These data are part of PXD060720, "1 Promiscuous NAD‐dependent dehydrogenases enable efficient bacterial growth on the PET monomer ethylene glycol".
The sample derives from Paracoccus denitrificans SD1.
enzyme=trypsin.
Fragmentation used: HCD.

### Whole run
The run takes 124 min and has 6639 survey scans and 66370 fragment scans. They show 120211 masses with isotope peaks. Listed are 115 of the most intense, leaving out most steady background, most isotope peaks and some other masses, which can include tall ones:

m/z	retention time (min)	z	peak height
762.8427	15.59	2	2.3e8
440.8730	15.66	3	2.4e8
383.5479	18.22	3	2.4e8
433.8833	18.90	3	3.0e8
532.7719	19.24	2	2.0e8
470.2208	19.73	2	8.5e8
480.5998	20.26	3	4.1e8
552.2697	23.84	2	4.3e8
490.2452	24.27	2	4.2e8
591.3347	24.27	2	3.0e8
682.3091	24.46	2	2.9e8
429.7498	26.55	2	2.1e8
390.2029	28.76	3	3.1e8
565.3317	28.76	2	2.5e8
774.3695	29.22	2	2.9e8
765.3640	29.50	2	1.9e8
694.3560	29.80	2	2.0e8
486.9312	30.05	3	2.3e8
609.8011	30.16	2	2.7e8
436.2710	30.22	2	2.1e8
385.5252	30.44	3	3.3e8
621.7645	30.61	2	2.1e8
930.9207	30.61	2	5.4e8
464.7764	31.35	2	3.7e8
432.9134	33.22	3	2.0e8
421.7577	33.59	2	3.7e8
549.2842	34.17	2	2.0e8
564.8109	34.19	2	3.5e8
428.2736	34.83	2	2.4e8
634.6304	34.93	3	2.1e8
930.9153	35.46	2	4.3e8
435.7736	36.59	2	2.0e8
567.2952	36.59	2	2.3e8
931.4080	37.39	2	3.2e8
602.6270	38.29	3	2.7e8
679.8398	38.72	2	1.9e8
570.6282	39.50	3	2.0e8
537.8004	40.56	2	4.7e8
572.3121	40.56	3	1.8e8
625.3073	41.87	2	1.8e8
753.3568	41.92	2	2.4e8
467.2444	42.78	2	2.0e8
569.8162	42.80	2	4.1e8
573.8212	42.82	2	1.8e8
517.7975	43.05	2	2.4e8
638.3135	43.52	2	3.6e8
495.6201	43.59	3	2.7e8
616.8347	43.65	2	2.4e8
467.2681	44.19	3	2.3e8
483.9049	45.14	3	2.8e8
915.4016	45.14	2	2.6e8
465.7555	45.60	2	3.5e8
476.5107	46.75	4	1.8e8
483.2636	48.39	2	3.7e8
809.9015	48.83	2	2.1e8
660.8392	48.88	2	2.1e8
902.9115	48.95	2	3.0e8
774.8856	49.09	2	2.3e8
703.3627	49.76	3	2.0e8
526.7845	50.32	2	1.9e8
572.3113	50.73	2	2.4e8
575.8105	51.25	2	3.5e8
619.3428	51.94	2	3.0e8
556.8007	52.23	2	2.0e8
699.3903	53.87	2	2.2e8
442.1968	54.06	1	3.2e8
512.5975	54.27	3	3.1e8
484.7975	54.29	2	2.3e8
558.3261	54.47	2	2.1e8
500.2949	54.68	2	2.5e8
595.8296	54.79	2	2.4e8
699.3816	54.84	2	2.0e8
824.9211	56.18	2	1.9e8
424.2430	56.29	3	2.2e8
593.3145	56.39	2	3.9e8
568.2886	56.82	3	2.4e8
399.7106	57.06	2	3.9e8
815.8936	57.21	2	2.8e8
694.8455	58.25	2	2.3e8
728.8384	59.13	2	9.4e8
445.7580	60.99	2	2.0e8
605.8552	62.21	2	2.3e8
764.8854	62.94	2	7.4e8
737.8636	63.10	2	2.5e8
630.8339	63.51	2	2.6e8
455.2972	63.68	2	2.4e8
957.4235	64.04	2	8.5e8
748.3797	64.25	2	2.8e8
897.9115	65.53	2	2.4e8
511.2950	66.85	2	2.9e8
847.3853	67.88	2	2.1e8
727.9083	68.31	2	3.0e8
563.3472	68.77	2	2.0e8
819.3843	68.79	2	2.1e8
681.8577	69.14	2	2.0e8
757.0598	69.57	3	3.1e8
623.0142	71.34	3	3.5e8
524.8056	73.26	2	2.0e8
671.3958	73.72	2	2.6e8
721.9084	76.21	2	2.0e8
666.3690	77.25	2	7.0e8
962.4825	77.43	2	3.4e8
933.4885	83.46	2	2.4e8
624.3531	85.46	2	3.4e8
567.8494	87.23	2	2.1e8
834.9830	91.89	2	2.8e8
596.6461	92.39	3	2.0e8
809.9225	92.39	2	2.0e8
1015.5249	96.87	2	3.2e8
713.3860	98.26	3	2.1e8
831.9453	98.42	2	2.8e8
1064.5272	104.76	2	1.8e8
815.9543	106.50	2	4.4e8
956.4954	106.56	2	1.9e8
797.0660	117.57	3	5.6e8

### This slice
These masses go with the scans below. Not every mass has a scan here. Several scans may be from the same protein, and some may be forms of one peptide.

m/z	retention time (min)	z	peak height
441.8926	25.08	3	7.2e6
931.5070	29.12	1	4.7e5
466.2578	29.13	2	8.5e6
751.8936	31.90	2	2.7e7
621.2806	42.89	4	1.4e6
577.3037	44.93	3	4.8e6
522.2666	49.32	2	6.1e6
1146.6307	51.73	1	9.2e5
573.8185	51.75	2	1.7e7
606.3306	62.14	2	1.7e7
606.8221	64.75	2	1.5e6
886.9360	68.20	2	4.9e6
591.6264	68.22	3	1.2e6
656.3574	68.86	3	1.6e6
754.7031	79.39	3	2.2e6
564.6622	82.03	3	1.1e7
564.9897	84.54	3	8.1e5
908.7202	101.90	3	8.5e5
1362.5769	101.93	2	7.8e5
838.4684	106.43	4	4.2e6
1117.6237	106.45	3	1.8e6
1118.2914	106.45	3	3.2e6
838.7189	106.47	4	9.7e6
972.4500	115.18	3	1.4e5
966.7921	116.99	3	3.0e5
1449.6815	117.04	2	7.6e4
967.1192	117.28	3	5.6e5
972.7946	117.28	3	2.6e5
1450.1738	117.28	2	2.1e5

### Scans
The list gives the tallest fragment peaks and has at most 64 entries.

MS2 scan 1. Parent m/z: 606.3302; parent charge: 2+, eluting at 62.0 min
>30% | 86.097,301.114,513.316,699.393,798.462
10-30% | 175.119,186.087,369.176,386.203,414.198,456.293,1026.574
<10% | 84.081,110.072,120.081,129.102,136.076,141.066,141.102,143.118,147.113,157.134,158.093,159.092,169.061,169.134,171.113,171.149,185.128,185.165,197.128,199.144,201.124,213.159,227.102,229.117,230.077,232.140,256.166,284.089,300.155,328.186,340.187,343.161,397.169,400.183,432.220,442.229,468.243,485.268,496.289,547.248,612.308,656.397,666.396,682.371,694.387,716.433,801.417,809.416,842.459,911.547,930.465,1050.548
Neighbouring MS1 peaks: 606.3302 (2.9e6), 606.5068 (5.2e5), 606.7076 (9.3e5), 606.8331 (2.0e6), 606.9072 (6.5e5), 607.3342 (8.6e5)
Peak annotations: 86.10 -> immonium L/I; 157.13 -> int AI-CO; 158.09 -> a2; 159.09 -> immonium W; 169.06 -> b2-NH3; 175.12 -> y1; 185.13 -> int AI; 185.17 -> int LV-CO; 186.09 -> b2; 201.12 -> int DL-CO; 213.16 -> int LV; 229.12 -> int DL; 230.08 -> int ND; 284.09 -> b3-NH3; 301.11 -> b3; 328.19 -> int DLV; 343.16 -> int NDL; 386.20 -> a4; 397.17 -> b4-NH3; 414.20 -> b4; 442.23 -> int NDLV; 456.29 -> y4; 496.29 -> y5-NH3; 513.32 -> y5; 682.37 -> y6-NH3; 699.39 -> y6; 798.46 -> y7; 911.55 -> y8; 1026.57 -> y9
Candidate: ANDLVWGPAIR (prob. 99%)
Source protein: Poly(R)-hydroxyalkanoic acid synthase, class I (Pden_0958, A1B0M5)

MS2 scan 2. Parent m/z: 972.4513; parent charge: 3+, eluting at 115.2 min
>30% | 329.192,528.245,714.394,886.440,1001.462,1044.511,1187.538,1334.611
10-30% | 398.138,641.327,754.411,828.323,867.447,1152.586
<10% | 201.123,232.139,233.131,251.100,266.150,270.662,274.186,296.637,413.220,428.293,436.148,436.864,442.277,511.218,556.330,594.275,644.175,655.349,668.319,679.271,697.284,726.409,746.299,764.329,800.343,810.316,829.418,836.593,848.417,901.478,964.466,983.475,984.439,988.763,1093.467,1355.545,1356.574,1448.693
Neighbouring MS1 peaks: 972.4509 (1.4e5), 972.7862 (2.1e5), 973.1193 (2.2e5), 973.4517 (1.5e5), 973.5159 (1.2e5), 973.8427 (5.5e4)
Peak annotations: 232.14 -> y2; 251.10 -> b2; 266.15 -> int PPA; 329.19 -> y3; 398.14 -> b3; 413.22 -> int PPAF; 442.28 -> y4; 511.22 -> b4; 528.25 -> int PPAFD; 594.28 -> y11++; 641.33 -> int PPAFDL; 679.27 -> b6-H2O; 697.28 -> b6; 714.39 -> y7; 764.33 -> b7-CH4SO; 810.32 -> b7-H2O; 828.32 -> b7; 829.42 -> y8; 886.44 -> y9; 984.44 -> y10-NH3; 1001.46 -> y10; 1044.51 -> y19++; 1093.47 -> b10; 1187.54 -> y11; 1334.61 -> y12; 1355.55 -> b12
Candidate: SYM(ox)LGEMPPAFDLLFWN(deam)GDGTNLPGR (prob. 99%)
Source protein: Poly(R)-hydroxyalkanoic acid synthase, class I (Pden_0958, A1B0M5)

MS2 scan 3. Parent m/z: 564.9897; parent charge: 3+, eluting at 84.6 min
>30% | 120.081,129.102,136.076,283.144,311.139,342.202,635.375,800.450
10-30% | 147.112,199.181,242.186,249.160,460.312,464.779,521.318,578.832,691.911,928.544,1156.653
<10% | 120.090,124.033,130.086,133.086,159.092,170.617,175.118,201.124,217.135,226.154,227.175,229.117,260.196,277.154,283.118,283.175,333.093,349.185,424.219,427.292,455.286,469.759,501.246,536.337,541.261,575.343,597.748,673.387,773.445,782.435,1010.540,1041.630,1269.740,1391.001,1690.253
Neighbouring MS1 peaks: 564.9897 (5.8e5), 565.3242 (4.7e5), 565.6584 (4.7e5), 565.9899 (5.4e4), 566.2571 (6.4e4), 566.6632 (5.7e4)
Peak annotations: 120.08 -> immonium F; 129.10 -> y1-H2O; 130.09 -> y1-NH3; 136.08 -> immonium Y; 147.11 -> y1; 199.18 -> int IL-CO; 201.12 -> int SL; 226.15 -> int KP; 227.18 -> int IL; 229.12 -> int LD; 242.19 -> y2-H2O; 249.16 -> int YI-CO; 260.20 -> y2; 277.15 -> int YI; 283.14 -> a2; 311.14 -> b2; 342.20 -> int ILD; 424.22 -> b3; 455.29 -> int ILDL; 460.31 -> y4; 464.78 -> y8++; 521.32 -> y9++; 541.26 -> int PQN(deam)SL; 575.34 -> y5; 578.83 -> y10++; 635.38 -> y11++; 691.91 -> y12++; 773.45 -> y13++; 782.44 -> y7-H2O; 800.45 -> y7; 928.54 -> y8; 1041.63 -> y9; 1156.65 -> y10; 1269.74 -> y11
Candidate: FYILDLKPQN(deam)SLIK (prob. 99%)
Source protein: Poly(R)-hydroxyalkanoic acid synthase, class I (Pden_0958, A1B0M5)

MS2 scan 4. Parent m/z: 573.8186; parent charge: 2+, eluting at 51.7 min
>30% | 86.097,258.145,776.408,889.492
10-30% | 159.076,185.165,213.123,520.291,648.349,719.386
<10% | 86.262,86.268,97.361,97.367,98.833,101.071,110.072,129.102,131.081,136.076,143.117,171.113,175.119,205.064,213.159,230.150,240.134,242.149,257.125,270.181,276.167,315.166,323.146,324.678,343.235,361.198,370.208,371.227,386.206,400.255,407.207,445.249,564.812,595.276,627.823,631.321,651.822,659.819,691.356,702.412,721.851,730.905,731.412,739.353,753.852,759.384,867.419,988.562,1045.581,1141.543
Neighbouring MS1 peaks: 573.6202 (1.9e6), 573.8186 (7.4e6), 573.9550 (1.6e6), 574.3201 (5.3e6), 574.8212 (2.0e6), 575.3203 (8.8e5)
Peak annotations: 86.10 -> immonium L/I; 101.07 -> immonium Q; 131.08 -> a2; 143.12 -> int LG-CO; 159.08 -> b2; 171.11 -> int LG; 175.12 -> y1; 185.17 -> int VL-CO; 213.16 -> int VL; 230.15 -> a3; 240.13 -> b3-H2O; 242.15 -> int QL; 257.13 -> int GAQ; 258.15 -> b3; 270.18 -> int GVL; 276.17 -> y2; 324.68 -> y5++; 343.24 -> a4; 370.21 -> int LGAQ; 371.23 -> b4; 407.21 -> y3; 445.25 -> y8++; 520.29 -> y4; 564.81 -> parent-H2O++; 631.32 -> y5-NH3; 648.35 -> y5; 719.39 -> y6; 759.38 -> y7-NH3; 776.41 -> y7; 889.49 -> y8; 988.56 -> y9; 1045.58 -> y10
Candidate: TGVLGAQLMTR (prob. 99%)
Source protein: Poly(R)-hydroxyalkanoic acid synthase, class I (Pden_0958, A1B0M5)

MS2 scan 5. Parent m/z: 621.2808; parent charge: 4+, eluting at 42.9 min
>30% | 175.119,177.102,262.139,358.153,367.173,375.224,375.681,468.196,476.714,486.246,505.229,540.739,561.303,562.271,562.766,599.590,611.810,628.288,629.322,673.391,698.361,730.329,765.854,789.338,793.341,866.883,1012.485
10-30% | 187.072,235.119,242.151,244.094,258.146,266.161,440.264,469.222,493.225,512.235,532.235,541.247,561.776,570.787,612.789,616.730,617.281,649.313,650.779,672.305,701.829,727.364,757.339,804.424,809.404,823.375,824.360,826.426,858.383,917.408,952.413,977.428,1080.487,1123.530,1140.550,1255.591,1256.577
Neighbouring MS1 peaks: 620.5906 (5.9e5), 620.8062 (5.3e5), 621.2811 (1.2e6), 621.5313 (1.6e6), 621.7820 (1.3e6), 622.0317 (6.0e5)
Peak annotations: 187.07 -> int DA; 244.09 -> int DQ; 262.14 -> y2; 358.15 -> int YGH; 367.17 -> b6-NH3++; 375.22 -> y3; 375.68 -> b6++; 468.20 -> b8-NH3++; 469.22 -> b4-NH3; 476.71 -> b8++; 486.25 -> b4; 512.24 -> b9++; 532.24 -> b10-NH3++; 540.74 -> b10++; 561.30 -> y4; 561.78 -> y9-H2O++; 562.27 -> y9-NH3++; 628.29 -> y10++; 649.31 -> b5; 698.36 -> y5; 701.83 -> y11++; 730.33 -> y12++; 757.34 -> y13-NH3++; 765.85 -> y13++; 809.40 -> y6-NH3; 823.38 -> y14++; 826.43 -> y6; 858.38 -> y15-NH3++; 866.88 -> y15++; 917.41 -> y16++; 952.41 -> b8; 1012.49 -> y8; 1080.49 -> b10; 1123.53 -> y9-NH3; 1140.55 -> y9; 1255.59 -> y10
Candidate: KYGHYTSDAGFDQGEQHWLDK (prob. 99%)
Source protein: Poly(R)-hydroxyalkanoic acid synthase, class I (Pden_0958, A1B0M5)

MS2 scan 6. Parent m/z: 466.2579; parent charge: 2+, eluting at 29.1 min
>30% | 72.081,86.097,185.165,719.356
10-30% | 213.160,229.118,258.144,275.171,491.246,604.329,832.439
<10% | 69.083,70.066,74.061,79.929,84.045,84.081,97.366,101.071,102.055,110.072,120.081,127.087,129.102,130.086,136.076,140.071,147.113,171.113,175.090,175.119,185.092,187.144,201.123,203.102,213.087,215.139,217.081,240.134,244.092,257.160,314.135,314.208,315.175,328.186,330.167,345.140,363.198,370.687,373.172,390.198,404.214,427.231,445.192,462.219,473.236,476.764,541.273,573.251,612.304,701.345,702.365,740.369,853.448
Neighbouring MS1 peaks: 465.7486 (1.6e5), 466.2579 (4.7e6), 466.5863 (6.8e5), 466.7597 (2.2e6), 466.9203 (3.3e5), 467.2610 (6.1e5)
Peak annotations: 72.08 -> immonium V; 74.06 -> immonium T; 84.05 -> immonium Q-NH3; 84.08 -> immonium K-NH3; 86.10 -> immonium L/I; 101.07 -> immonium Q; 129.10 -> y1-H2O; 130.09 -> y1-NH3; 147.11 -> y1; 185.17 -> a2; 187.14 -> int LT-CO; 201.12 -> int LD-CO; 213.16 -> b2; 215.14 -> int LT; 217.08 -> int TD; 229.12 -> int LD; 244.09 -> int DQ; 257.16 -> y2-H2O; 258.14 -> y2-NH3; 275.17 -> y2; 328.19 -> b3; 330.17 -> int DLT; 345.14 -> int TDQ; 373.17 -> y3-NH3; 390.20 -> y3; 445.19 -> int DLTD; 473.24 -> y4-H2O; 491.25 -> y4; 604.33 -> y5; 701.35 -> y6-H2O; 719.36 -> y6; 832.44 -> y7
Candidate: VLDLTDQK (prob. 99%)
Source protein: Poly(R)-hydroxyalkanoic acid synthase, class I (Pden_0958, A1B0M5)

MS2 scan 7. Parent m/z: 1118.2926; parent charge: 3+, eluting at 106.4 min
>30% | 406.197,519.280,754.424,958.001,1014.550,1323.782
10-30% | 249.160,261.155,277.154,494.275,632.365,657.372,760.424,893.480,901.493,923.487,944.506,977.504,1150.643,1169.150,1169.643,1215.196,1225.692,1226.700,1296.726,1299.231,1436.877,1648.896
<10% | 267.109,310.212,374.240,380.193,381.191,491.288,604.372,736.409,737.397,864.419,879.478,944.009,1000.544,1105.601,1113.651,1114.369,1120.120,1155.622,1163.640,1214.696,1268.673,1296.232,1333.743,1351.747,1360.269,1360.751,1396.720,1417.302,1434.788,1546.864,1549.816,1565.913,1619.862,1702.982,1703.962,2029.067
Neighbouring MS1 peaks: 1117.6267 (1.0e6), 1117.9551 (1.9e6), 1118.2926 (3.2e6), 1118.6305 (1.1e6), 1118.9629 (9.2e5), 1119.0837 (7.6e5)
Peak annotations: 249.16 -> a2; 261.16 -> y2; 267.11 -> int HE; 277.15 -> b2; 310.21 -> int PLV; 374.24 -> y3; 380.19 -> int HEI; 381.19 -> int PPW; 406.20 -> b3; 491.29 -> a4; 494.28 -> int PPWI; 519.28 -> b4; 604.37 -> a5; 632.37 -> b5; 657.37 -> y5; 737.40 -> y6-NH3; 754.42 -> y6; 760.42 -> b6; 893.48 -> b15++; 901.49 -> y7; 923.49 -> b7; 958.00 -> b16++; 1014.55 -> b17++; 1113.65 -> y9; 1150.64 -> y20++; 1169.15 -> b20++; 1169.64 -> b20++ isotope; 1214.70 -> y21++; 1215.20 -> y21++ isotope; 1225.69 -> b21++; 1296.23 -> y22++; 1296.73 -> y22++ isotope; 1299.23 -> b22++; 1323.78 -> y11; 1351.75 -> y23-NH3++; 1436.88 -> y12; 1549.82 -> b13; 1565.91 -> y13; 1648.90 -> b14; 1702.98 -> y14
Candidate: LYELIQYKPTTAQVHEIPLVIFPPWINK picked at isotope +2 (prob. 99%)
Source protein: Poly(R)-hydroxyalkanoic acid synthase, class I (Pden_0958, A1B0M5)

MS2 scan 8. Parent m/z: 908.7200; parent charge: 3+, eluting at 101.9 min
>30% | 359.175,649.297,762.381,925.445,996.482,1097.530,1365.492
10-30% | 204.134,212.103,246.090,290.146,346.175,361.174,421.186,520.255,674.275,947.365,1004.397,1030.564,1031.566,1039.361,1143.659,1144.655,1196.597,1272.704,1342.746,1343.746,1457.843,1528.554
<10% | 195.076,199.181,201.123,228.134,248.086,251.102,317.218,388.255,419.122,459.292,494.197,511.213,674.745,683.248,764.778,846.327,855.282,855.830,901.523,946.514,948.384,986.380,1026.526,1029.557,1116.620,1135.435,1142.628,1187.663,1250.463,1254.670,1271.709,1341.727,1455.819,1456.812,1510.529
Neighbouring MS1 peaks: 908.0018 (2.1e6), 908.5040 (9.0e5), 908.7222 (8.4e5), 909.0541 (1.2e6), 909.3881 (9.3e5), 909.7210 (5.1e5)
Peak annotations: 195.08 -> b2-NH3; 201.12 -> int VT; 212.10 -> b2; 251.10 -> int SY; 290.15 -> y2; 419.12 -> int GMDD; 421.19 -> y3; 511.21 -> b5; 520.26 -> y4; 649.30 -> y5; 674.28 -> b6; 762.38 -> y6; 846.33 -> b8; 925.45 -> y7; 986.38 -> b10-H2O; 996.48 -> y8; 1004.40 -> b10; 1097.53 -> y9; 1135.44 -> b11; 1196.60 -> y10; 1250.46 -> b12; 1365.49 -> b13; 1510.53 -> b14-H2O; 1528.55 -> b14
Candidate: NPDPSYGDTGMDDYVTAYLEVMDR (prob. 95%)
Source protein: Poly(R)-hydroxyalkanoic acid synthase, class I (Pden_0958, A1B0M5)

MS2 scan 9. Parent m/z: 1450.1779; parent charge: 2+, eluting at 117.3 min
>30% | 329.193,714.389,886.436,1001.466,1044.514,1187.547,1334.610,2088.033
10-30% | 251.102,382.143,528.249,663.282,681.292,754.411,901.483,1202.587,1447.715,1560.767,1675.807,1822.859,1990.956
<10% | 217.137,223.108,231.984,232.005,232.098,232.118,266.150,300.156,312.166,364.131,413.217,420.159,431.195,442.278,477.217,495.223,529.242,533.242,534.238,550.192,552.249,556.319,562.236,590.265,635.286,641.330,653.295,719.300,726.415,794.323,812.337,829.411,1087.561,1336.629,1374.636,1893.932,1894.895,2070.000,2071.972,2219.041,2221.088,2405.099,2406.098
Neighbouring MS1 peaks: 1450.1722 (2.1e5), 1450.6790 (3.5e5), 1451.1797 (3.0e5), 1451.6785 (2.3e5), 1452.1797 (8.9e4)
Against scan 2, this peptide measures about 15.99 Da lighter. The peaks in common include that scan's y4, y7, y8, y9, y10, y11, y12 and y19++. Moved by the same mass: that scan's b3 to 382.14, b4 to 495.22, b6 to 681.29, b7 to 812.34.
Peak annotations: 223.11 -> a2; 251.10 -> b2; 266.15 -> int PPA; 300.16 -> int LGE; 312.17 -> y3-NH3; 329.19 -> y3; 364.13 -> b3-H2O; 382.14 -> b3; 413.22 -> int PPAF; 431.20 -> int MLGE; 442.28 -> y4; 477.22 -> b4-H2O; 495.22 -> b4; 528.25 -> int PPAFD; 534.24 -> b5-H2O; 552.25 -> b5; 556.32 -> y5; 641.33 -> int PPAFDL; 653.30 -> a6; 663.28 -> b6-H2O; 681.29 -> b6; 714.39 -> y7; 794.32 -> b7-H2O; 812.34 -> b7; 829.41 -> y8; 886.44 -> y9; 1001.47 -> y10; 1044.51 -> y19++; 1187.55 -> y11; 1334.61 -> y12; 1447.72 -> y13; 1560.77 -> y14; 1675.81 -> y15; 1822.86 -> y16; 1893.93 -> y17; 1990.96 -> y18; 2070.00 -> y19-H2O; 2088.03 -> y19; 2219.04 -> y20; 2405.10 -> y22; 2406.10 -> y22 isotope
Candidate: SYMLGEMPPAFDLLFWN(deam)GDGTNLPGR (prob. 99%)
Source protein: Poly(R)-hydroxyalkanoic acid synthase, class I (Pden_0958, A1B0M5)

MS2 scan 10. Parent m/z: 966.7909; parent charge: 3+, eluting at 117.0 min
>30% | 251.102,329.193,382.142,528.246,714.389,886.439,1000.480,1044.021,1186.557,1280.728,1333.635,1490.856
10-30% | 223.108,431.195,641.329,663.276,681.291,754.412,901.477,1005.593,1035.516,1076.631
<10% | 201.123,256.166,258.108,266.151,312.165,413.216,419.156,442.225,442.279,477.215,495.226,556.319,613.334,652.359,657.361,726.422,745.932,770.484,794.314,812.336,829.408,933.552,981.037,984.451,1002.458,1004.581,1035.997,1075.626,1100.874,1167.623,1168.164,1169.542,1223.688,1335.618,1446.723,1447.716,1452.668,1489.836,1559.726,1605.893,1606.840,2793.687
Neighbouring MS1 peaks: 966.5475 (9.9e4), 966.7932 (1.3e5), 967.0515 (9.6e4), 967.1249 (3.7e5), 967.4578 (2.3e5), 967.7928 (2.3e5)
Relative to scan 9, the neutral mass is about 0.99 Da lighter. The peaks in common include scan 9's b6, b7, y3, y4, y5, y7, y8 and y9. Shifted by that mass, divided by the ion's charge: that scan's y10 to 1000.48, y11 to 1186.56, y12 to 1333.64, y13 to 1446.72, y19++ to 1044.02.
Peak annotations: 223.11 -> a2; 251.10 -> b2; 266.15 -> int PPA; 312.17 -> y3-NH3; 329.19 -> y3; 382.14 -> b3; 413.22 -> int PPAF; 431.20 -> int MLGE; 442.28 -> y4; 477.22 -> b4-H2O; 495.23 -> b4; 528.25 -> int PPAFD; 556.32 -> y5; 641.33 -> int PPAFDL; 657.36 -> y6; 663.28 -> b6-H2O; 681.29 -> b6; 714.39 -> y7; 794.31 -> b7-H2O; 812.34 -> b7; 829.41 -> y8; 886.44 -> y9; 1000.48 -> y10; 1035.52 -> y19-NH3++; 1044.02 -> y19++; 1169.54 -> y11-NH3; 1186.56 -> y11; 1333.64 -> y12; 1446.72 -> y13; 1447.72 -> y13 isotope; 1452.67 -> b13
Candidate: SYMLGEMPPAFDLLFWNGDGTNLPGR (prob. 99%)
Source protein: Poly(R)-hydroxyalkanoic acid synthase, class I (Pden_0958, A1B0M5)

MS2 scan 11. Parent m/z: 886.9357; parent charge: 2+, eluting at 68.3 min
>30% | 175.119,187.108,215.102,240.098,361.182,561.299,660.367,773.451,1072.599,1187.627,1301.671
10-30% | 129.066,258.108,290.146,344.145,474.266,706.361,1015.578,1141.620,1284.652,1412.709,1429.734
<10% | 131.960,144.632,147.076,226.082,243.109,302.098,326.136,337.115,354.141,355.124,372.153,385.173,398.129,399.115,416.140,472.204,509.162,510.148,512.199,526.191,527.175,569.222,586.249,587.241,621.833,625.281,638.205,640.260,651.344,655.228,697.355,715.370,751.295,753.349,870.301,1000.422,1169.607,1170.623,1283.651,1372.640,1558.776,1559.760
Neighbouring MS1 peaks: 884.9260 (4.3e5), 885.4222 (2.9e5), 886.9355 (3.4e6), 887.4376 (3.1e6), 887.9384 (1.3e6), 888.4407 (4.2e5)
Peak annotations: 175.12 -> y1; 187.11 -> a2; 215.10 -> b2; 240.10 -> int EQ-H2O; 243.11 -> int QN; 258.11 -> int EQ; 290.15 -> y2; 302.10 -> int N(deam)GE; 326.14 -> b3-H2O; 344.15 -> b3; 354.14 -> int EQN-H2O; 361.18 -> y3; 372.15 -> int EQN; 416.14 -> int NN(deam)GE; 472.20 -> b4; 474.27 -> y4; 561.30 -> y5; 569.22 -> b5-NH3; 586.25 -> b5; 651.34 -> y12++; 660.37 -> y6; 706.36 -> y13-H2O++; 715.37 -> y13++; 773.45 -> y7; 1000.42 -> b9; 1015.58 -> y9; 1072.60 -> y10; 1169.61 -> y11-H2O; 1187.63 -> y11; 1283.65 -> y12-H2O; 1284.65 -> y12-NH3; 1301.67 -> y12; 1429.73 -> y13; 1558.78 -> y14
Candidate: DVEQNN(deam)GELIVSLADR (prob. 99%)
Source protein: Poly(R)-hydroxyalkanoic acid synthase, class I (Pden_0958, A1B0M5)

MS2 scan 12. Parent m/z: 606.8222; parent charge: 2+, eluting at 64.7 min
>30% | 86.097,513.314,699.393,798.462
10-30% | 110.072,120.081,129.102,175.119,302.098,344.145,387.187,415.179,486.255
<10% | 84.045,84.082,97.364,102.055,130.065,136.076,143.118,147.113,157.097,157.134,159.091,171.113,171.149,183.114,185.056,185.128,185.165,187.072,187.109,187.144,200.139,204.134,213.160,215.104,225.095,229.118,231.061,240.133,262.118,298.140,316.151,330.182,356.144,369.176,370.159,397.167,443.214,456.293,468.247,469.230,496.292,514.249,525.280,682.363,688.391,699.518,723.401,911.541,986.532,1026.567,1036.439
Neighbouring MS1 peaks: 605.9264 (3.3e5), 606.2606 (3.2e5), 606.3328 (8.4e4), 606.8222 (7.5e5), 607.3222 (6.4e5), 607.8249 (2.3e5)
Relative to scan 1, this peptide measures about 0.98 Da heavier. Shared peaks include scan 1's y1, y4, y5, y6, y7, y8 and y9. Moved by the same mass: scan 1's b2 to 187.07, b3 to 302.10, b4 to 415.18.
Peak annotations: 86.10 -> immonium L/I; 157.13 -> int AI-CO; 159.09 -> immonium W; 175.12 -> y1; 185.13 -> int AI; 185.17 -> int LV-CO; 187.07 -> b2; 213.16 -> int LV; 229.12 -> int DL; 231.06 -> int N(deam)D; 302.10 -> b3; 344.15 -> int N(deam)DL; 387.19 -> a4; 397.17 -> b4-H2O; 415.18 -> b4; 443.21 -> int N(deam)DLV; 456.29 -> y4; 486.26 -> a5; 496.29 -> y5-NH3; 513.31 -> y5; 514.25 -> b5; 682.36 -> y6-NH3; 699.39 -> y6; 798.46 -> y7; 911.54 -> y8; 1026.57 -> y9
Candidate: AN(deam)DLVWGPAIR (prob. 98%)
Source protein: Poly(R)-hydroxyalkanoic acid synthase, class I (Pden_0958, A1B0M5)

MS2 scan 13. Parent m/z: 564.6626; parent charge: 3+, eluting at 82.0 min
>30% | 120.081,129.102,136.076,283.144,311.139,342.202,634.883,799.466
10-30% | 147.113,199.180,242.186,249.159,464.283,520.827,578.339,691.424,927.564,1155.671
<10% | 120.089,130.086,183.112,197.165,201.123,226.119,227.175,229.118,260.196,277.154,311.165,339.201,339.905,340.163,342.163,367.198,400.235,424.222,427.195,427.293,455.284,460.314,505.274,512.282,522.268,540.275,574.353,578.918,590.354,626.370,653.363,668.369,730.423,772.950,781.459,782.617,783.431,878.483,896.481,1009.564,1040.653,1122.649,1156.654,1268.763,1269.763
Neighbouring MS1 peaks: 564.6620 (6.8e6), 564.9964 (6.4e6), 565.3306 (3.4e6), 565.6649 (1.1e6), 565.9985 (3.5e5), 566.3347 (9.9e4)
Relative to scan 3, the neutral mass is about 0.98 Da lighter. Recurring here: that scan's b2, b3, y1, y2 and y4. Shifted by that mass, divided by the ion's charge: that scan's y5 to 574.35, y7 to 799.47, y8 to 927.56, y8++ to 464.28, y9 to 1040.65.
Peak annotations: 120.08 -> immonium F; 129.10 -> y1-H2O; 130.09 -> y1-NH3; 136.08 -> immonium Y; 147.11 -> y1; 183.11 -> int SL-H2O; 199.18 -> int IL-CO; 201.12 -> int SL; 226.12 -> int PQ; 227.18 -> int IL; 229.12 -> int LD; 242.19 -> y2-H2O; 249.16 -> int YI-CO; 260.20 -> y2; 277.15 -> int YI; 283.14 -> a2; 311.14 -> b2; 340.16 -> int PQN; 342.20 -> int ILD; 400.24 -> y7++; 424.22 -> b3; 427.20 -> int PQNS; 455.28 -> y8-H2O++; 460.31 -> y4; 464.28 -> y8++; 520.83 -> y9++; 540.28 -> int PQNSL; 574.35 -> y5; 578.34 -> y10++; 626.37 -> y11-NH3++; 634.88 -> y11++; 653.36 -> int PQNSLI; 691.42 -> y12++; 772.95 -> y13++; 781.46 -> y7-H2O; 799.47 -> y7; 927.56 -> y8; 1040.65 -> y9; 1155.67 -> y10; 1268.76 -> y11; 1269.76 -> y11 isotope
Candidate: FYILDLKPQNSLIK (prob. 99%)
Source protein: Poly(R)-hydroxyalkanoic acid synthase, class I (Pden_0958, A1B0M5)

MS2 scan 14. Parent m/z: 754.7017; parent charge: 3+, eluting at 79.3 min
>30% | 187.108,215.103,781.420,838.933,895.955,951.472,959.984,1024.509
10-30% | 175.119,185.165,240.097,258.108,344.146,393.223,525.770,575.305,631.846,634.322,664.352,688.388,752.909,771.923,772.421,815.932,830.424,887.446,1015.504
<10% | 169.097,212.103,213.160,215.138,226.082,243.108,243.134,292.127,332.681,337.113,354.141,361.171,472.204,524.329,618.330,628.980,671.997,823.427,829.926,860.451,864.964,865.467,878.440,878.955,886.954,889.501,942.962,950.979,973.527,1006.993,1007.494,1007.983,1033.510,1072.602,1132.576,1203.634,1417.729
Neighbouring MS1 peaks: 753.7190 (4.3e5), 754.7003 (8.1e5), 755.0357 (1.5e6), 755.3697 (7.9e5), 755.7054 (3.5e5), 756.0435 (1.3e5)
Relative to scan 11, this peptide measures about 489.23 Da heavier. Shared peaks include scan 11's b2, b3, b4 and y1. Shifted by that mass, divided by the ion's charge: that scan's y12++ to 895.96 (y16++ here), y13++ to 959.98 (y17++ here).
Peak annotations: 175.12 -> y1; 185.17 -> int IV-CO; 187.11 -> a2; 213.16 -> int IV; 215.10 -> b2; 215.14 -> int EL-CO; 240.10 -> int EQ-H2O; 243.11 -> int QN; 243.13 -> int EL; 258.11 -> int EQ; 332.68 -> y5++; 344.15 -> b3; 393.22 -> y3; 472.20 -> b4; 525.77 -> y9++; 575.31 -> y10++; 631.85 -> y11++; 664.35 -> y5; 688.39 -> y12++; 752.91 -> y13++; 772.42 -> y14-H2O++; 781.42 -> y14++; 829.93 -> y15-H2O++; 830.42 -> y15-NH3++; 838.93 -> y15++; 886.95 -> y16-H2O++; 887.45 -> y16-NH3++; 895.96 -> y16++; 950.98 -> y17-H2O++; 951.47 -> y17-NH3++; 959.98 -> y17++; 1015.50 -> y18-H2O++; 1024.51 -> y18++; 1033.51 -> y9-NH3; 1132.58 -> y10-NH3
Candidate: DVEQNN(deam)GELIVSLADRDAFR (prob. 99%)
Source protein: Poly(R)-hydroxyalkanoic acid synthase, class I (Pden_0958, A1B0M5)

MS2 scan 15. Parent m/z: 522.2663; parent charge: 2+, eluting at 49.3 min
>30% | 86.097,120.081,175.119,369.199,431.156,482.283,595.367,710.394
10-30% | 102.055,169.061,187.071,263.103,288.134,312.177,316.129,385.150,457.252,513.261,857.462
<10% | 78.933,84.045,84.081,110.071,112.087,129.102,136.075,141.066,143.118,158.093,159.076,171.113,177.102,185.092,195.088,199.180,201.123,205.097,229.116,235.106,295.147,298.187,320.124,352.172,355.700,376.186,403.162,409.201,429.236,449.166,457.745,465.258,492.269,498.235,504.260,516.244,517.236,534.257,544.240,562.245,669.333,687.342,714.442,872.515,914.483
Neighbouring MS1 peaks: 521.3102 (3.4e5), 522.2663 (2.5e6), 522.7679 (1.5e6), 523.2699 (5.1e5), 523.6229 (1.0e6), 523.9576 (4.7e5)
Peak annotations: 84.05 -> immonium E-H2O; 86.10 -> immonium L/I; 102.06 -> a1; 110.07 -> immonium H; 112.09 -> immonium R-NH3; 120.08 -> immonium F; 143.12 -> int LG-CO; 158.09 -> y1-NH3; 159.08 -> a2; 169.06 -> b2-H2O; 171.11 -> int LG; 175.12 -> y1; 177.10 -> int GF-CO; 187.07 -> b2; 195.09 -> int GH; 201.12 -> int DL-CO; 205.10 -> int GF; 229.12 -> int DL; 235.11 -> int FD-CO; 263.10 -> int FD; 295.15 -> y2-NH3; 298.19 -> y5++; 312.18 -> y2; 316.13 -> b3-H2O; 320.12 -> int GFD; 352.17 -> y3-NH3; 355.70 -> y6++; 369.20 -> y3; 376.19 -> int FDL; 429.24 -> y7++; 431.16 -> b4-H2O; 449.17 -> b4; 457.75 -> y8++; 465.26 -> y4-NH3; 482.28 -> y4; 513.26 -> parent-H2O++; 534.26 -> a5; 544.24 -> b5-H2O; 562.25 -> b5; 595.37 -> y5; 710.39 -> y6; 857.46 -> y7; 914.48 -> y8
Candidate: EGFDLLGHR (prob. 99%)
Source protein: Poly(R)-hydroxyalkanoic acid synthase, class I (Pden_0958, A1B0M5)

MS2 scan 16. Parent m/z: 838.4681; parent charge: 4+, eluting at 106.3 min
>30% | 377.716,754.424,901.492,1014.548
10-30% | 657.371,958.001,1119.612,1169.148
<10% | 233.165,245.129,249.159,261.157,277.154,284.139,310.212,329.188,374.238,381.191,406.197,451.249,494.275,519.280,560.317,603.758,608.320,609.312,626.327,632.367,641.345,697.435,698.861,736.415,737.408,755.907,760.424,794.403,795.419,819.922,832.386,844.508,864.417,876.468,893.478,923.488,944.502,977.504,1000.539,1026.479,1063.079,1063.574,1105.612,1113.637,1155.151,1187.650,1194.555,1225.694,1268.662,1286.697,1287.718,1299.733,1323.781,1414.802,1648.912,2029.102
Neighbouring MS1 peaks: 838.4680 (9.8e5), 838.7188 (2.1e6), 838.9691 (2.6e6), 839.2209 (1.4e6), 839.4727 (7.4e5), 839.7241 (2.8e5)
Peak annotations: 245.13 -> int FP; 249.16 -> a2; 261.16 -> y2; 277.15 -> b2; 284.14 -> int PW; 310.21 -> int PLV; 329.19 -> y5++; 374.24 -> y3; 377.72 -> y6++; 381.19 -> int PPW; 406.20 -> b3; 451.25 -> y7++; 494.28 -> int PPWI; 519.28 -> b4; 560.32 -> y4; 608.32 -> int PPWIN; 632.37 -> b5; 657.37 -> y5; 754.42 -> y6; 760.42 -> b6; 893.48 -> b15++; 901.49 -> y7; 923.49 -> b7; 958.00 -> b16++; 1014.55 -> b17++; 1063.08 -> b18++; 1063.57 -> b18++ isotope; 1113.64 -> y9; 1119.61 -> b19++; 1169.15 -> b20++; 1225.69 -> b21++; 1287.72 -> y22-NH3++; 1323.78 -> y11
Candidate: LYELIQYKPTTAQVHEIPLVIFPPWINK (prob. 99%)
Source protein: Poly(R)-hydroxyalkanoic acid synthase, class I (Pden_0958, A1B0M5)

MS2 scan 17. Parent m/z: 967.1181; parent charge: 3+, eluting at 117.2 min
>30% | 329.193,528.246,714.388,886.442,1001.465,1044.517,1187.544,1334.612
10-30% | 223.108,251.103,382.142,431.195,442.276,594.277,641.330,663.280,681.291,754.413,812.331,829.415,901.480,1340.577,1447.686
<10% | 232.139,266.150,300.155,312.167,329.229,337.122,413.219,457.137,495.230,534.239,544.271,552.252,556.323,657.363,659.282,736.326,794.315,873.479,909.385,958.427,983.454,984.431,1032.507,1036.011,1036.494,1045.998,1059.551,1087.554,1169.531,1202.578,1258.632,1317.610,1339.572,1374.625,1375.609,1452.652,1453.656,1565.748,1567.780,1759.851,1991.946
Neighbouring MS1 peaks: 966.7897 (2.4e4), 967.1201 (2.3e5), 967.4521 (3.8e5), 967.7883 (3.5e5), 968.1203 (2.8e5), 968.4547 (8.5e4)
The same neutral mass as scan 9, at another charge and at about the same time. The peaks in common include that scan's y7, y8, y9, y10, y11, y12, y13 and y19++.
Peak annotations: 223.11 -> a2; 232.14 -> y2; 251.10 -> b2; 266.15 -> int PPA; 300.16 -> int LGE; 312.17 -> y3-NH3; 329.19 -> y3; 382.14 -> b3; 413.22 -> int PPAF; 431.20 -> int MLGE; 442.28 -> y4; 495.23 -> b4; 528.25 -> int PPAFD; 534.24 -> b5-H2O; 552.25 -> b5; 556.32 -> y5; 594.28 -> y11++; 641.33 -> int PPAFDL; 657.36 -> y6; 663.28 -> b6-H2O; 681.29 -> b6; 714.39 -> y7; 794.32 -> b7-H2O; 812.33 -> b7; 829.42 -> y8; 886.44 -> y9; 909.39 -> b8; 983.45 -> y10-H2O; 984.43 -> y10-NH3; 1001.47 -> y10; 1036.01 -> y19-NH3++; 1044.52 -> y19++; 1169.53 -> y11-H2O; 1187.54 -> y11; 1334.61 -> y12; 1339.57 -> b12; 1340.58 -> b12 isotope; 1447.69 -> y13; 1452.65 -> b13; 1453.66 -> b13 isotope; 1565.75 -> b14
Candidate: SYMLGEMPPAFDLLFWN(deam)GDGTNLPGR (prob. 99%)
Source protein: Poly(R)-hydroxyalkanoic acid synthase, class I (Pden_0958, A1B0M5)

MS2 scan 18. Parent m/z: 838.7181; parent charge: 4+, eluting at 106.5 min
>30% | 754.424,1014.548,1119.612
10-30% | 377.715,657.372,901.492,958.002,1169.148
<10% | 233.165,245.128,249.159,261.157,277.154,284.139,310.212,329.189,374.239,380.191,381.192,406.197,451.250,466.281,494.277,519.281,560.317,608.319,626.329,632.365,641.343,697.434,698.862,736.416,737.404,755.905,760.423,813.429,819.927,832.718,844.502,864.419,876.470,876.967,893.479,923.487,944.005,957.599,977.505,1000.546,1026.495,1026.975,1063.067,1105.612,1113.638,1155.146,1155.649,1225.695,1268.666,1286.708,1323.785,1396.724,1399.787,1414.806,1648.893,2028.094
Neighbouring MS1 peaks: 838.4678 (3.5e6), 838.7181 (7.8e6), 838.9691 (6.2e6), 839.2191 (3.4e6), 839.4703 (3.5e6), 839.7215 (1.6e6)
Peak annotations: 245.13 -> int FP; 249.16 -> a2; 261.16 -> y2; 277.15 -> b2; 284.14 -> int PW; 310.21 -> int PLV; 329.19 -> y5++; 374.24 -> y3; 377.72 -> y6++; 380.19 -> int HEI; 381.19 -> int PPW; 406.20 -> b3; 451.25 -> y7++; 494.28 -> int PPWI; 519.28 -> b4; 560.32 -> y4; 608.32 -> int PPWIN; 632.37 -> b5; 657.37 -> y5; 737.40 -> y6-NH3; 754.42 -> y6; 760.42 -> b6; 893.48 -> b15++; 901.49 -> y7; 923.49 -> b7; 958.00 -> b16++; 1014.55 -> b17++; 1063.07 -> b18++; 1113.64 -> y9; 1119.61 -> b19++; 1169.15 -> b20++; 1225.70 -> b21++; 1323.79 -> y11; 1648.89 -> b14; 2028.09 -> b17
Candidate: LYELIQYKPTTAQVHEIPLVIFPPWINK picked at isotope +1 (prob. 99%)
Source protein: Poly(R)-hydroxyalkanoic acid synthase, class I (Pden_0958, A1B0M5)

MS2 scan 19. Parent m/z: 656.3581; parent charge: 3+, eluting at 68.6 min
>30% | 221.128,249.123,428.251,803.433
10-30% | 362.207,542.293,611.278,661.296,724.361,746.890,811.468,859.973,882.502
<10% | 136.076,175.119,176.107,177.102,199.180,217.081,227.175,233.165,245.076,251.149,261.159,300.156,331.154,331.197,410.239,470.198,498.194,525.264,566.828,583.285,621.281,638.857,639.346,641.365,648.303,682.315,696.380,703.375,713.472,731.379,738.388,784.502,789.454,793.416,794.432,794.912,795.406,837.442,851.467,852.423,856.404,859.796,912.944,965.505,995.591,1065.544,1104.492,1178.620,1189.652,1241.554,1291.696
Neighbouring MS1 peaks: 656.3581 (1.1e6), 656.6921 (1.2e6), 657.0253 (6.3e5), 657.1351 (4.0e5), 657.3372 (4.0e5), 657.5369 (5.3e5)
Peak annotations: 199.18 -> int IL-CO; 217.08 -> int SE; 221.13 -> a2; 227.18 -> int IL; 233.17 -> int FI-CO; 249.12 -> b2; 251.15 -> int HI; 261.16 -> int FI; 331.20 -> y3; 362.21 -> b3; 410.24 -> y4-H2O; 428.25 -> y4; 525.26 -> y5-NH3; 542.29 -> y5; 566.83 -> y11++; 638.86 -> y13++; 641.37 -> y6; 703.38 -> y14++; 746.89 -> y15++; 794.91 -> y16-NH3++; 803.43 -> y16++; 811.47 -> y8; 851.47 -> y17-NH3++; 859.97 -> y17++; 882.50 -> y9; 995.59 -> y10
Candidate: TFILSESGHIAGIVNPPSK (prob. 99%)
Source protein: Poly(R)-hydroxyalkanoic acid synthase, class I (Pden_0958, A1B0M5)

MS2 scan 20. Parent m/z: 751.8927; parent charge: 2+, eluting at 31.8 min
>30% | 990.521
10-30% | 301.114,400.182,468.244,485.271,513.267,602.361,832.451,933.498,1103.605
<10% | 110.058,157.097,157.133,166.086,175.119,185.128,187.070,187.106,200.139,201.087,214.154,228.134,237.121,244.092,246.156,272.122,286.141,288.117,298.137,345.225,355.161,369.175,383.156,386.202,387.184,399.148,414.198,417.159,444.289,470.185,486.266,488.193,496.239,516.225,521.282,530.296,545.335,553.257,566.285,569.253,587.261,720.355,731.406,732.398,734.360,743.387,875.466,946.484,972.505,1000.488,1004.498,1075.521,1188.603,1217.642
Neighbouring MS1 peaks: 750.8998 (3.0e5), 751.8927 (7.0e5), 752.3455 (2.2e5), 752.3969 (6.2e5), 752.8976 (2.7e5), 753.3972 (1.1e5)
Peak annotations: 157.10 -> b2; 175.12 -> y1; 187.07 -> int GE; 200.14 -> int NI-CO; 228.13 -> int NI; 244.09 -> int EN; 246.16 -> y2; 286.14 -> b3; 288.12 -> int TEG; 301.11 -> int GEN; 345.23 -> y3; 383.16 -> b4-NH3; 386.20 -> int NIGT; 387.18 -> int EGTV; 400.18 -> b4; 414.20 -> int GENI; 444.29 -> y4; 485.27 -> a5; 496.24 -> b5-NH3; 513.27 -> b5; 545.34 -> y5; 553.26 -> b6-NH3; 602.36 -> y6; 731.41 -> y7; 743.39 -> parent-NH3++; 832.45 -> y8; 933.50 -> y9; 972.51 -> y10-H2O; 990.52 -> y10; 1103.61 -> y11; 1217.64 -> y12
Candidate: VGENIGTTEGTVVAR (prob. 99%)
Source protein: Poly(R)-hydroxyalkanoic acid synthase, class I (Pden_0958, A1B0M5)

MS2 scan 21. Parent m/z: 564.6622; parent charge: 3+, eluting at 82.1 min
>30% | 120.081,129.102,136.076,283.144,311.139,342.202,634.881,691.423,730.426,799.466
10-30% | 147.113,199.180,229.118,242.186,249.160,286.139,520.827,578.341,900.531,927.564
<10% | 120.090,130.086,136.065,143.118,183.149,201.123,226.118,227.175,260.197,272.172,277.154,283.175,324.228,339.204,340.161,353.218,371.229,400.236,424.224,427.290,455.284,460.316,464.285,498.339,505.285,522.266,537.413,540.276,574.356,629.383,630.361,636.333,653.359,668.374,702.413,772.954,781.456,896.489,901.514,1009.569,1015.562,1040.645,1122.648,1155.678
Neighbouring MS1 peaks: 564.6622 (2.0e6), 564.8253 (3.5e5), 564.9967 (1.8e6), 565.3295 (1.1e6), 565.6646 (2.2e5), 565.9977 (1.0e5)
The same precursor as scan 13 and at about the same time. Recurring here: scan 13's y8++, y9, y9++, y10, y10++, y11++, y12++ and y13++.
Peak annotations: 120.08 -> immonium F; 129.10 -> y1-H2O; 130.09 -> y1-NH3; 136.08 -> immonium Y; 147.11 -> y1; 199.18 -> int IL-CO; 201.12 -> int SL; 226.12 -> int PQ; 227.18 -> int IL; 229.12 -> int LD; 242.19 -> y2-H2O; 249.16 -> int YI-CO; 260.20 -> y2; 277.15 -> int YI; 283.14 -> a2; 311.14 -> b2; 340.16 -> int PQN; 342.20 -> int ILD; 400.24 -> y7++; 424.22 -> b3; 455.28 -> y8-H2O++; 460.32 -> y4; 464.29 -> y8++; 520.83 -> y9++; 540.28 -> int PQNSL; 574.36 -> y5; 578.34 -> y10++; 634.88 -> y11++; 653.36 -> int PQNSLI; 691.42 -> y12++; 702.41 -> y6; 772.95 -> y13++; 781.46 -> y7-H2O; 799.47 -> y7; 927.56 -> y8; 1040.65 -> y9; 1155.68 -> y10
Candidate: FYILDLKPQNSLIK (prob. 99%)
Source protein: Poly(R)-hydroxyalkanoic acid synthase, class I (Pden_0958, A1B0M5)

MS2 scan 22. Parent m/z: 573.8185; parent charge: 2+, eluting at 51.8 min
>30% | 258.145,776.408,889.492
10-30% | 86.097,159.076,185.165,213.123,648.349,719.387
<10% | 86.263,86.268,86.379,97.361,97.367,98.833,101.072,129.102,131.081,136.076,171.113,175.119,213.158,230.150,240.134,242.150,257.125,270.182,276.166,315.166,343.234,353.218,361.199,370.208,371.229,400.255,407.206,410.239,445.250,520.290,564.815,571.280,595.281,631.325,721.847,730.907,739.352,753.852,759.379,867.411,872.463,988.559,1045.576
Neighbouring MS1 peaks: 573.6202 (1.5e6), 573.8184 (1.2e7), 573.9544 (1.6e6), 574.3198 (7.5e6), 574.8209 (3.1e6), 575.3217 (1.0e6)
Same precursor as scan 4 and at about the same time. Recurring here: scan 4's y4, y5, y6, y7, y8, y8++, y9 and y10.
Peak annotations: 86.10 -> immonium L/I; 101.07 -> immonium Q; 131.08 -> a2; 159.08 -> b2; 171.11 -> int LG; 175.12 -> y1; 185.17 -> int VL-CO; 213.16 -> int VL; 230.15 -> a3; 240.13 -> b3-H2O; 242.15 -> int QL; 257.13 -> int GAQ; 258.15 -> b3; 270.18 -> int GVL; 276.17 -> y2; 343.23 -> a4; 353.22 -> b4-H2O; 370.21 -> int LGAQ; 371.23 -> b4; 407.21 -> y3; 410.24 -> b5-H2O; 445.25 -> y8++; 520.29 -> y4; 564.82 -> parent-H2O++; 631.33 -> y5-NH3; 648.35 -> y5; 719.39 -> y6; 759.38 -> y7-NH3; 776.41 -> y7; 872.46 -> y8-NH3; 889.49 -> y8; 988.56 -> y9; 1045.58 -> y10
Candidate: TGVLGAQLMTR (prob. 99%)
Source protein: Poly(R)-hydroxyalkanoic acid synthase, class I (Pden_0958, A1B0M5)

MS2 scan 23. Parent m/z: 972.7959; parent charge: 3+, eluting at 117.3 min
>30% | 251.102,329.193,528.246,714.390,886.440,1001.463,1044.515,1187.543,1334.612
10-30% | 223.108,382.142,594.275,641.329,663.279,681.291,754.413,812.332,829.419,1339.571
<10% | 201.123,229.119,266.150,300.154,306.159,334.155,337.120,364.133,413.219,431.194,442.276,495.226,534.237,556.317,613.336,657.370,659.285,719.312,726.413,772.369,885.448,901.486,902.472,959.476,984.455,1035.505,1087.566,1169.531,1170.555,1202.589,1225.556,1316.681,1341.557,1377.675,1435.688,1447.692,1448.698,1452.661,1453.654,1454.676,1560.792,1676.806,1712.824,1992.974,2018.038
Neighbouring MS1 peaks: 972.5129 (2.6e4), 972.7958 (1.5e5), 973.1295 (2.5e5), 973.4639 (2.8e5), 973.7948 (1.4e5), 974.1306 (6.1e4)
Peak annotations: 201.12 -> int DL-CO; 223.11 -> a2; 229.12 -> int DL; 251.10 -> b2; 266.15 -> int PPA; 300.15 -> int LGE; 306.16 -> int FW-CO; 329.19 -> y3; 334.16 -> int FW; 364.13 -> b3-H2O; 382.14 -> b3; 413.22 -> int PPAF; 431.19 -> int MLGE; 442.28 -> y4; 495.23 -> b4; 528.25 -> int PPAFD; 534.24 -> b5-H2O; 556.32 -> y5; 594.28 -> y11++; 641.33 -> int PPAFDL; 657.37 -> y6; 663.28 -> b6-H2O; 681.29 -> b6; 714.39 -> y7; 829.42 -> y8; 886.44 -> y9; 1001.46 -> y10; 1035.51 -> y19-H2O++; 1044.52 -> y19++; 1169.53 -> y11-H2O; 1187.54 -> y11; 1334.61 -> y12; 1447.69 -> y13; 1448.70 -> y13 isotope; 1560.79 -> y14
Candidate: SYMLGEM(ox)PPAFDLLFWN(deam)GDGTNLPGR picked at isotope +1 (prob. 90%)
Source protein: Poly(R)-hydroxyalkanoic acid synthase, class I (Pden_0958, A1B0M5)

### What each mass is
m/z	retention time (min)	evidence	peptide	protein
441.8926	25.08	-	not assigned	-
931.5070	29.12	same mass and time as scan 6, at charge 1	VLDLTDQK	Poly(R)-hydroxyalkanoic acid synthase, class I (A1B0M5)
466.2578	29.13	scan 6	VLDLTDQK	Poly(R)-hydroxyalkanoic acid synthase, class I (A1B0M5)
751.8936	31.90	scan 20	VGENIGTTEGTVVAR	Poly(R)-hydroxyalkanoic acid synthase, class I (A1B0M5)
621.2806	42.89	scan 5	KYGHYTSDAGFDQGEQHWLDK	Poly(R)-hydroxyalkanoic acid synthase, class I (A1B0M5)
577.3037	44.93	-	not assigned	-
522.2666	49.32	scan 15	EGFDLLGHR	Poly(R)-hydroxyalkanoic acid synthase, class I (A1B0M5)
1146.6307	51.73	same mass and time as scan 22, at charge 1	TGVLGAQLMTR	Poly(R)-hydroxyalkanoic acid synthase, class I (A1B0M5)
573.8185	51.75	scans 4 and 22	TGVLGAQLMTR	Poly(R)-hydroxyalkanoic acid synthase, class I (A1B0M5)
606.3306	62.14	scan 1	ANDLVWGPAIR	Poly(R)-hydroxyalkanoic acid synthase, class I (A1B0M5)
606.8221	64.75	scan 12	AN(deam)DLVWGPAIR	Poly(R)-hydroxyalkanoic acid synthase, class I (A1B0M5)
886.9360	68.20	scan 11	DVEQNN(deam)GELIVSLADR	Poly(R)-hydroxyalkanoic acid synthase, class I (A1B0M5)
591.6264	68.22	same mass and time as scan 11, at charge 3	DVEQNN(deam)GELIVSLADR	Poly(R)-hydroxyalkanoic acid synthase, class I (A1B0M5)
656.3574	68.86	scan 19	TFILSESGHIAGIVNPPSK	Poly(R)-hydroxyalkanoic acid synthase, class I (A1B0M5)
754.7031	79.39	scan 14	DVEQNN(deam)GELIVSLADRDAFR	Poly(R)-hydroxyalkanoic acid synthase, class I (A1B0M5)
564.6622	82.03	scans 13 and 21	FYILDLKPQNSLIK	Poly(R)-hydroxyalkanoic acid synthase, class I (A1B0M5)
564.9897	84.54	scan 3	FYILDLKPQN(deam)SLIK	Poly(R)-hydroxyalkanoic acid synthase, class I (A1B0M5)
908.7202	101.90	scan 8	NPDPSYGDTGMDDYVTAYLEVMDR	Poly(R)-hydroxyalkanoic acid synthase, class I (A1B0M5)
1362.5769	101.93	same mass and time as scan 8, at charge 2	NPDPSYGDTGMDDYVTAYLEVMDR	Poly(R)-hydroxyalkanoic acid synthase, class I (A1B0M5)
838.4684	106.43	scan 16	LYELIQYKPTTAQVHEIPLVIFPPWINK	Poly(R)-hydroxyalkanoic acid synthase, class I (A1B0M5)
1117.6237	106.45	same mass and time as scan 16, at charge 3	LYELIQYKPTTAQVHEIPLVIFPPWINK	Poly(R)-hydroxyalkanoic acid synthase, class I (A1B0M5)
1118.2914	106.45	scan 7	LYELIQYKPTTAQVHEIPLVIFPPWINK picked at isotope +2	Poly(R)-hydroxyalkanoic acid synthase, class I (A1B0M5)
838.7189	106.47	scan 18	LYELIQYKPTTAQVHEIPLVIFPPWINK picked at isotope +1	Poly(R)-hydroxyalkanoic acid synthase, class I (A1B0M5)
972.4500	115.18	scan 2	SYM(ox)LGEMPPAFDLLFWN(deam)GDGTNLPGR	Poly(R)-hydroxyalkanoic acid synthase, class I (A1B0M5)
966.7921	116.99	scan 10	SYMLGEMPPAFDLLFWNGDGTNLPGR	Poly(R)-hydroxyalkanoic acid synthase, class I (A1B0M5)
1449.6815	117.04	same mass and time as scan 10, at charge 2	SYMLGEMPPAFDLLFWNGDGTNLPGR	Poly(R)-hydroxyalkanoic acid synthase, class I (A1B0M5)
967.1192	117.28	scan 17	SYMLGEMPPAFDLLFWN(deam)GDGTNLPGR	Poly(R)-hydroxyalkanoic acid synthase, class I (A1B0M5)
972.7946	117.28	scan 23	SYMLGEM(ox)PPAFDLLFWN(deam)GDGTNLPGR picked at isotope +1	Poly(R)-hydroxyalkanoic acid synthase, class I (A1B0M5)
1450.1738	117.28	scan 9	SYMLGEMPPAFDLLFWN(deam)GDGTNLPGR	Poly(R)-hydroxyalkanoic acid synthase, class I (A1B0M5)

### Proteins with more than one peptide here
- Scans 1, 2, 3, 4, 5, 6, 7, 8, 9, 10, 11, 12, 13, 14, 15, 16, 17, 18, 19, 20, 21, 22 and 23: 13 peptides of Poly(R)-hydroxyalkanoic acid synthase, class I (Pden_0958, A1B0M5). These scans cover residues 379-413, 416-457, 473-504, 570-580, 587-623, 641-649, 688-706 and 708-728 of its 773 residues.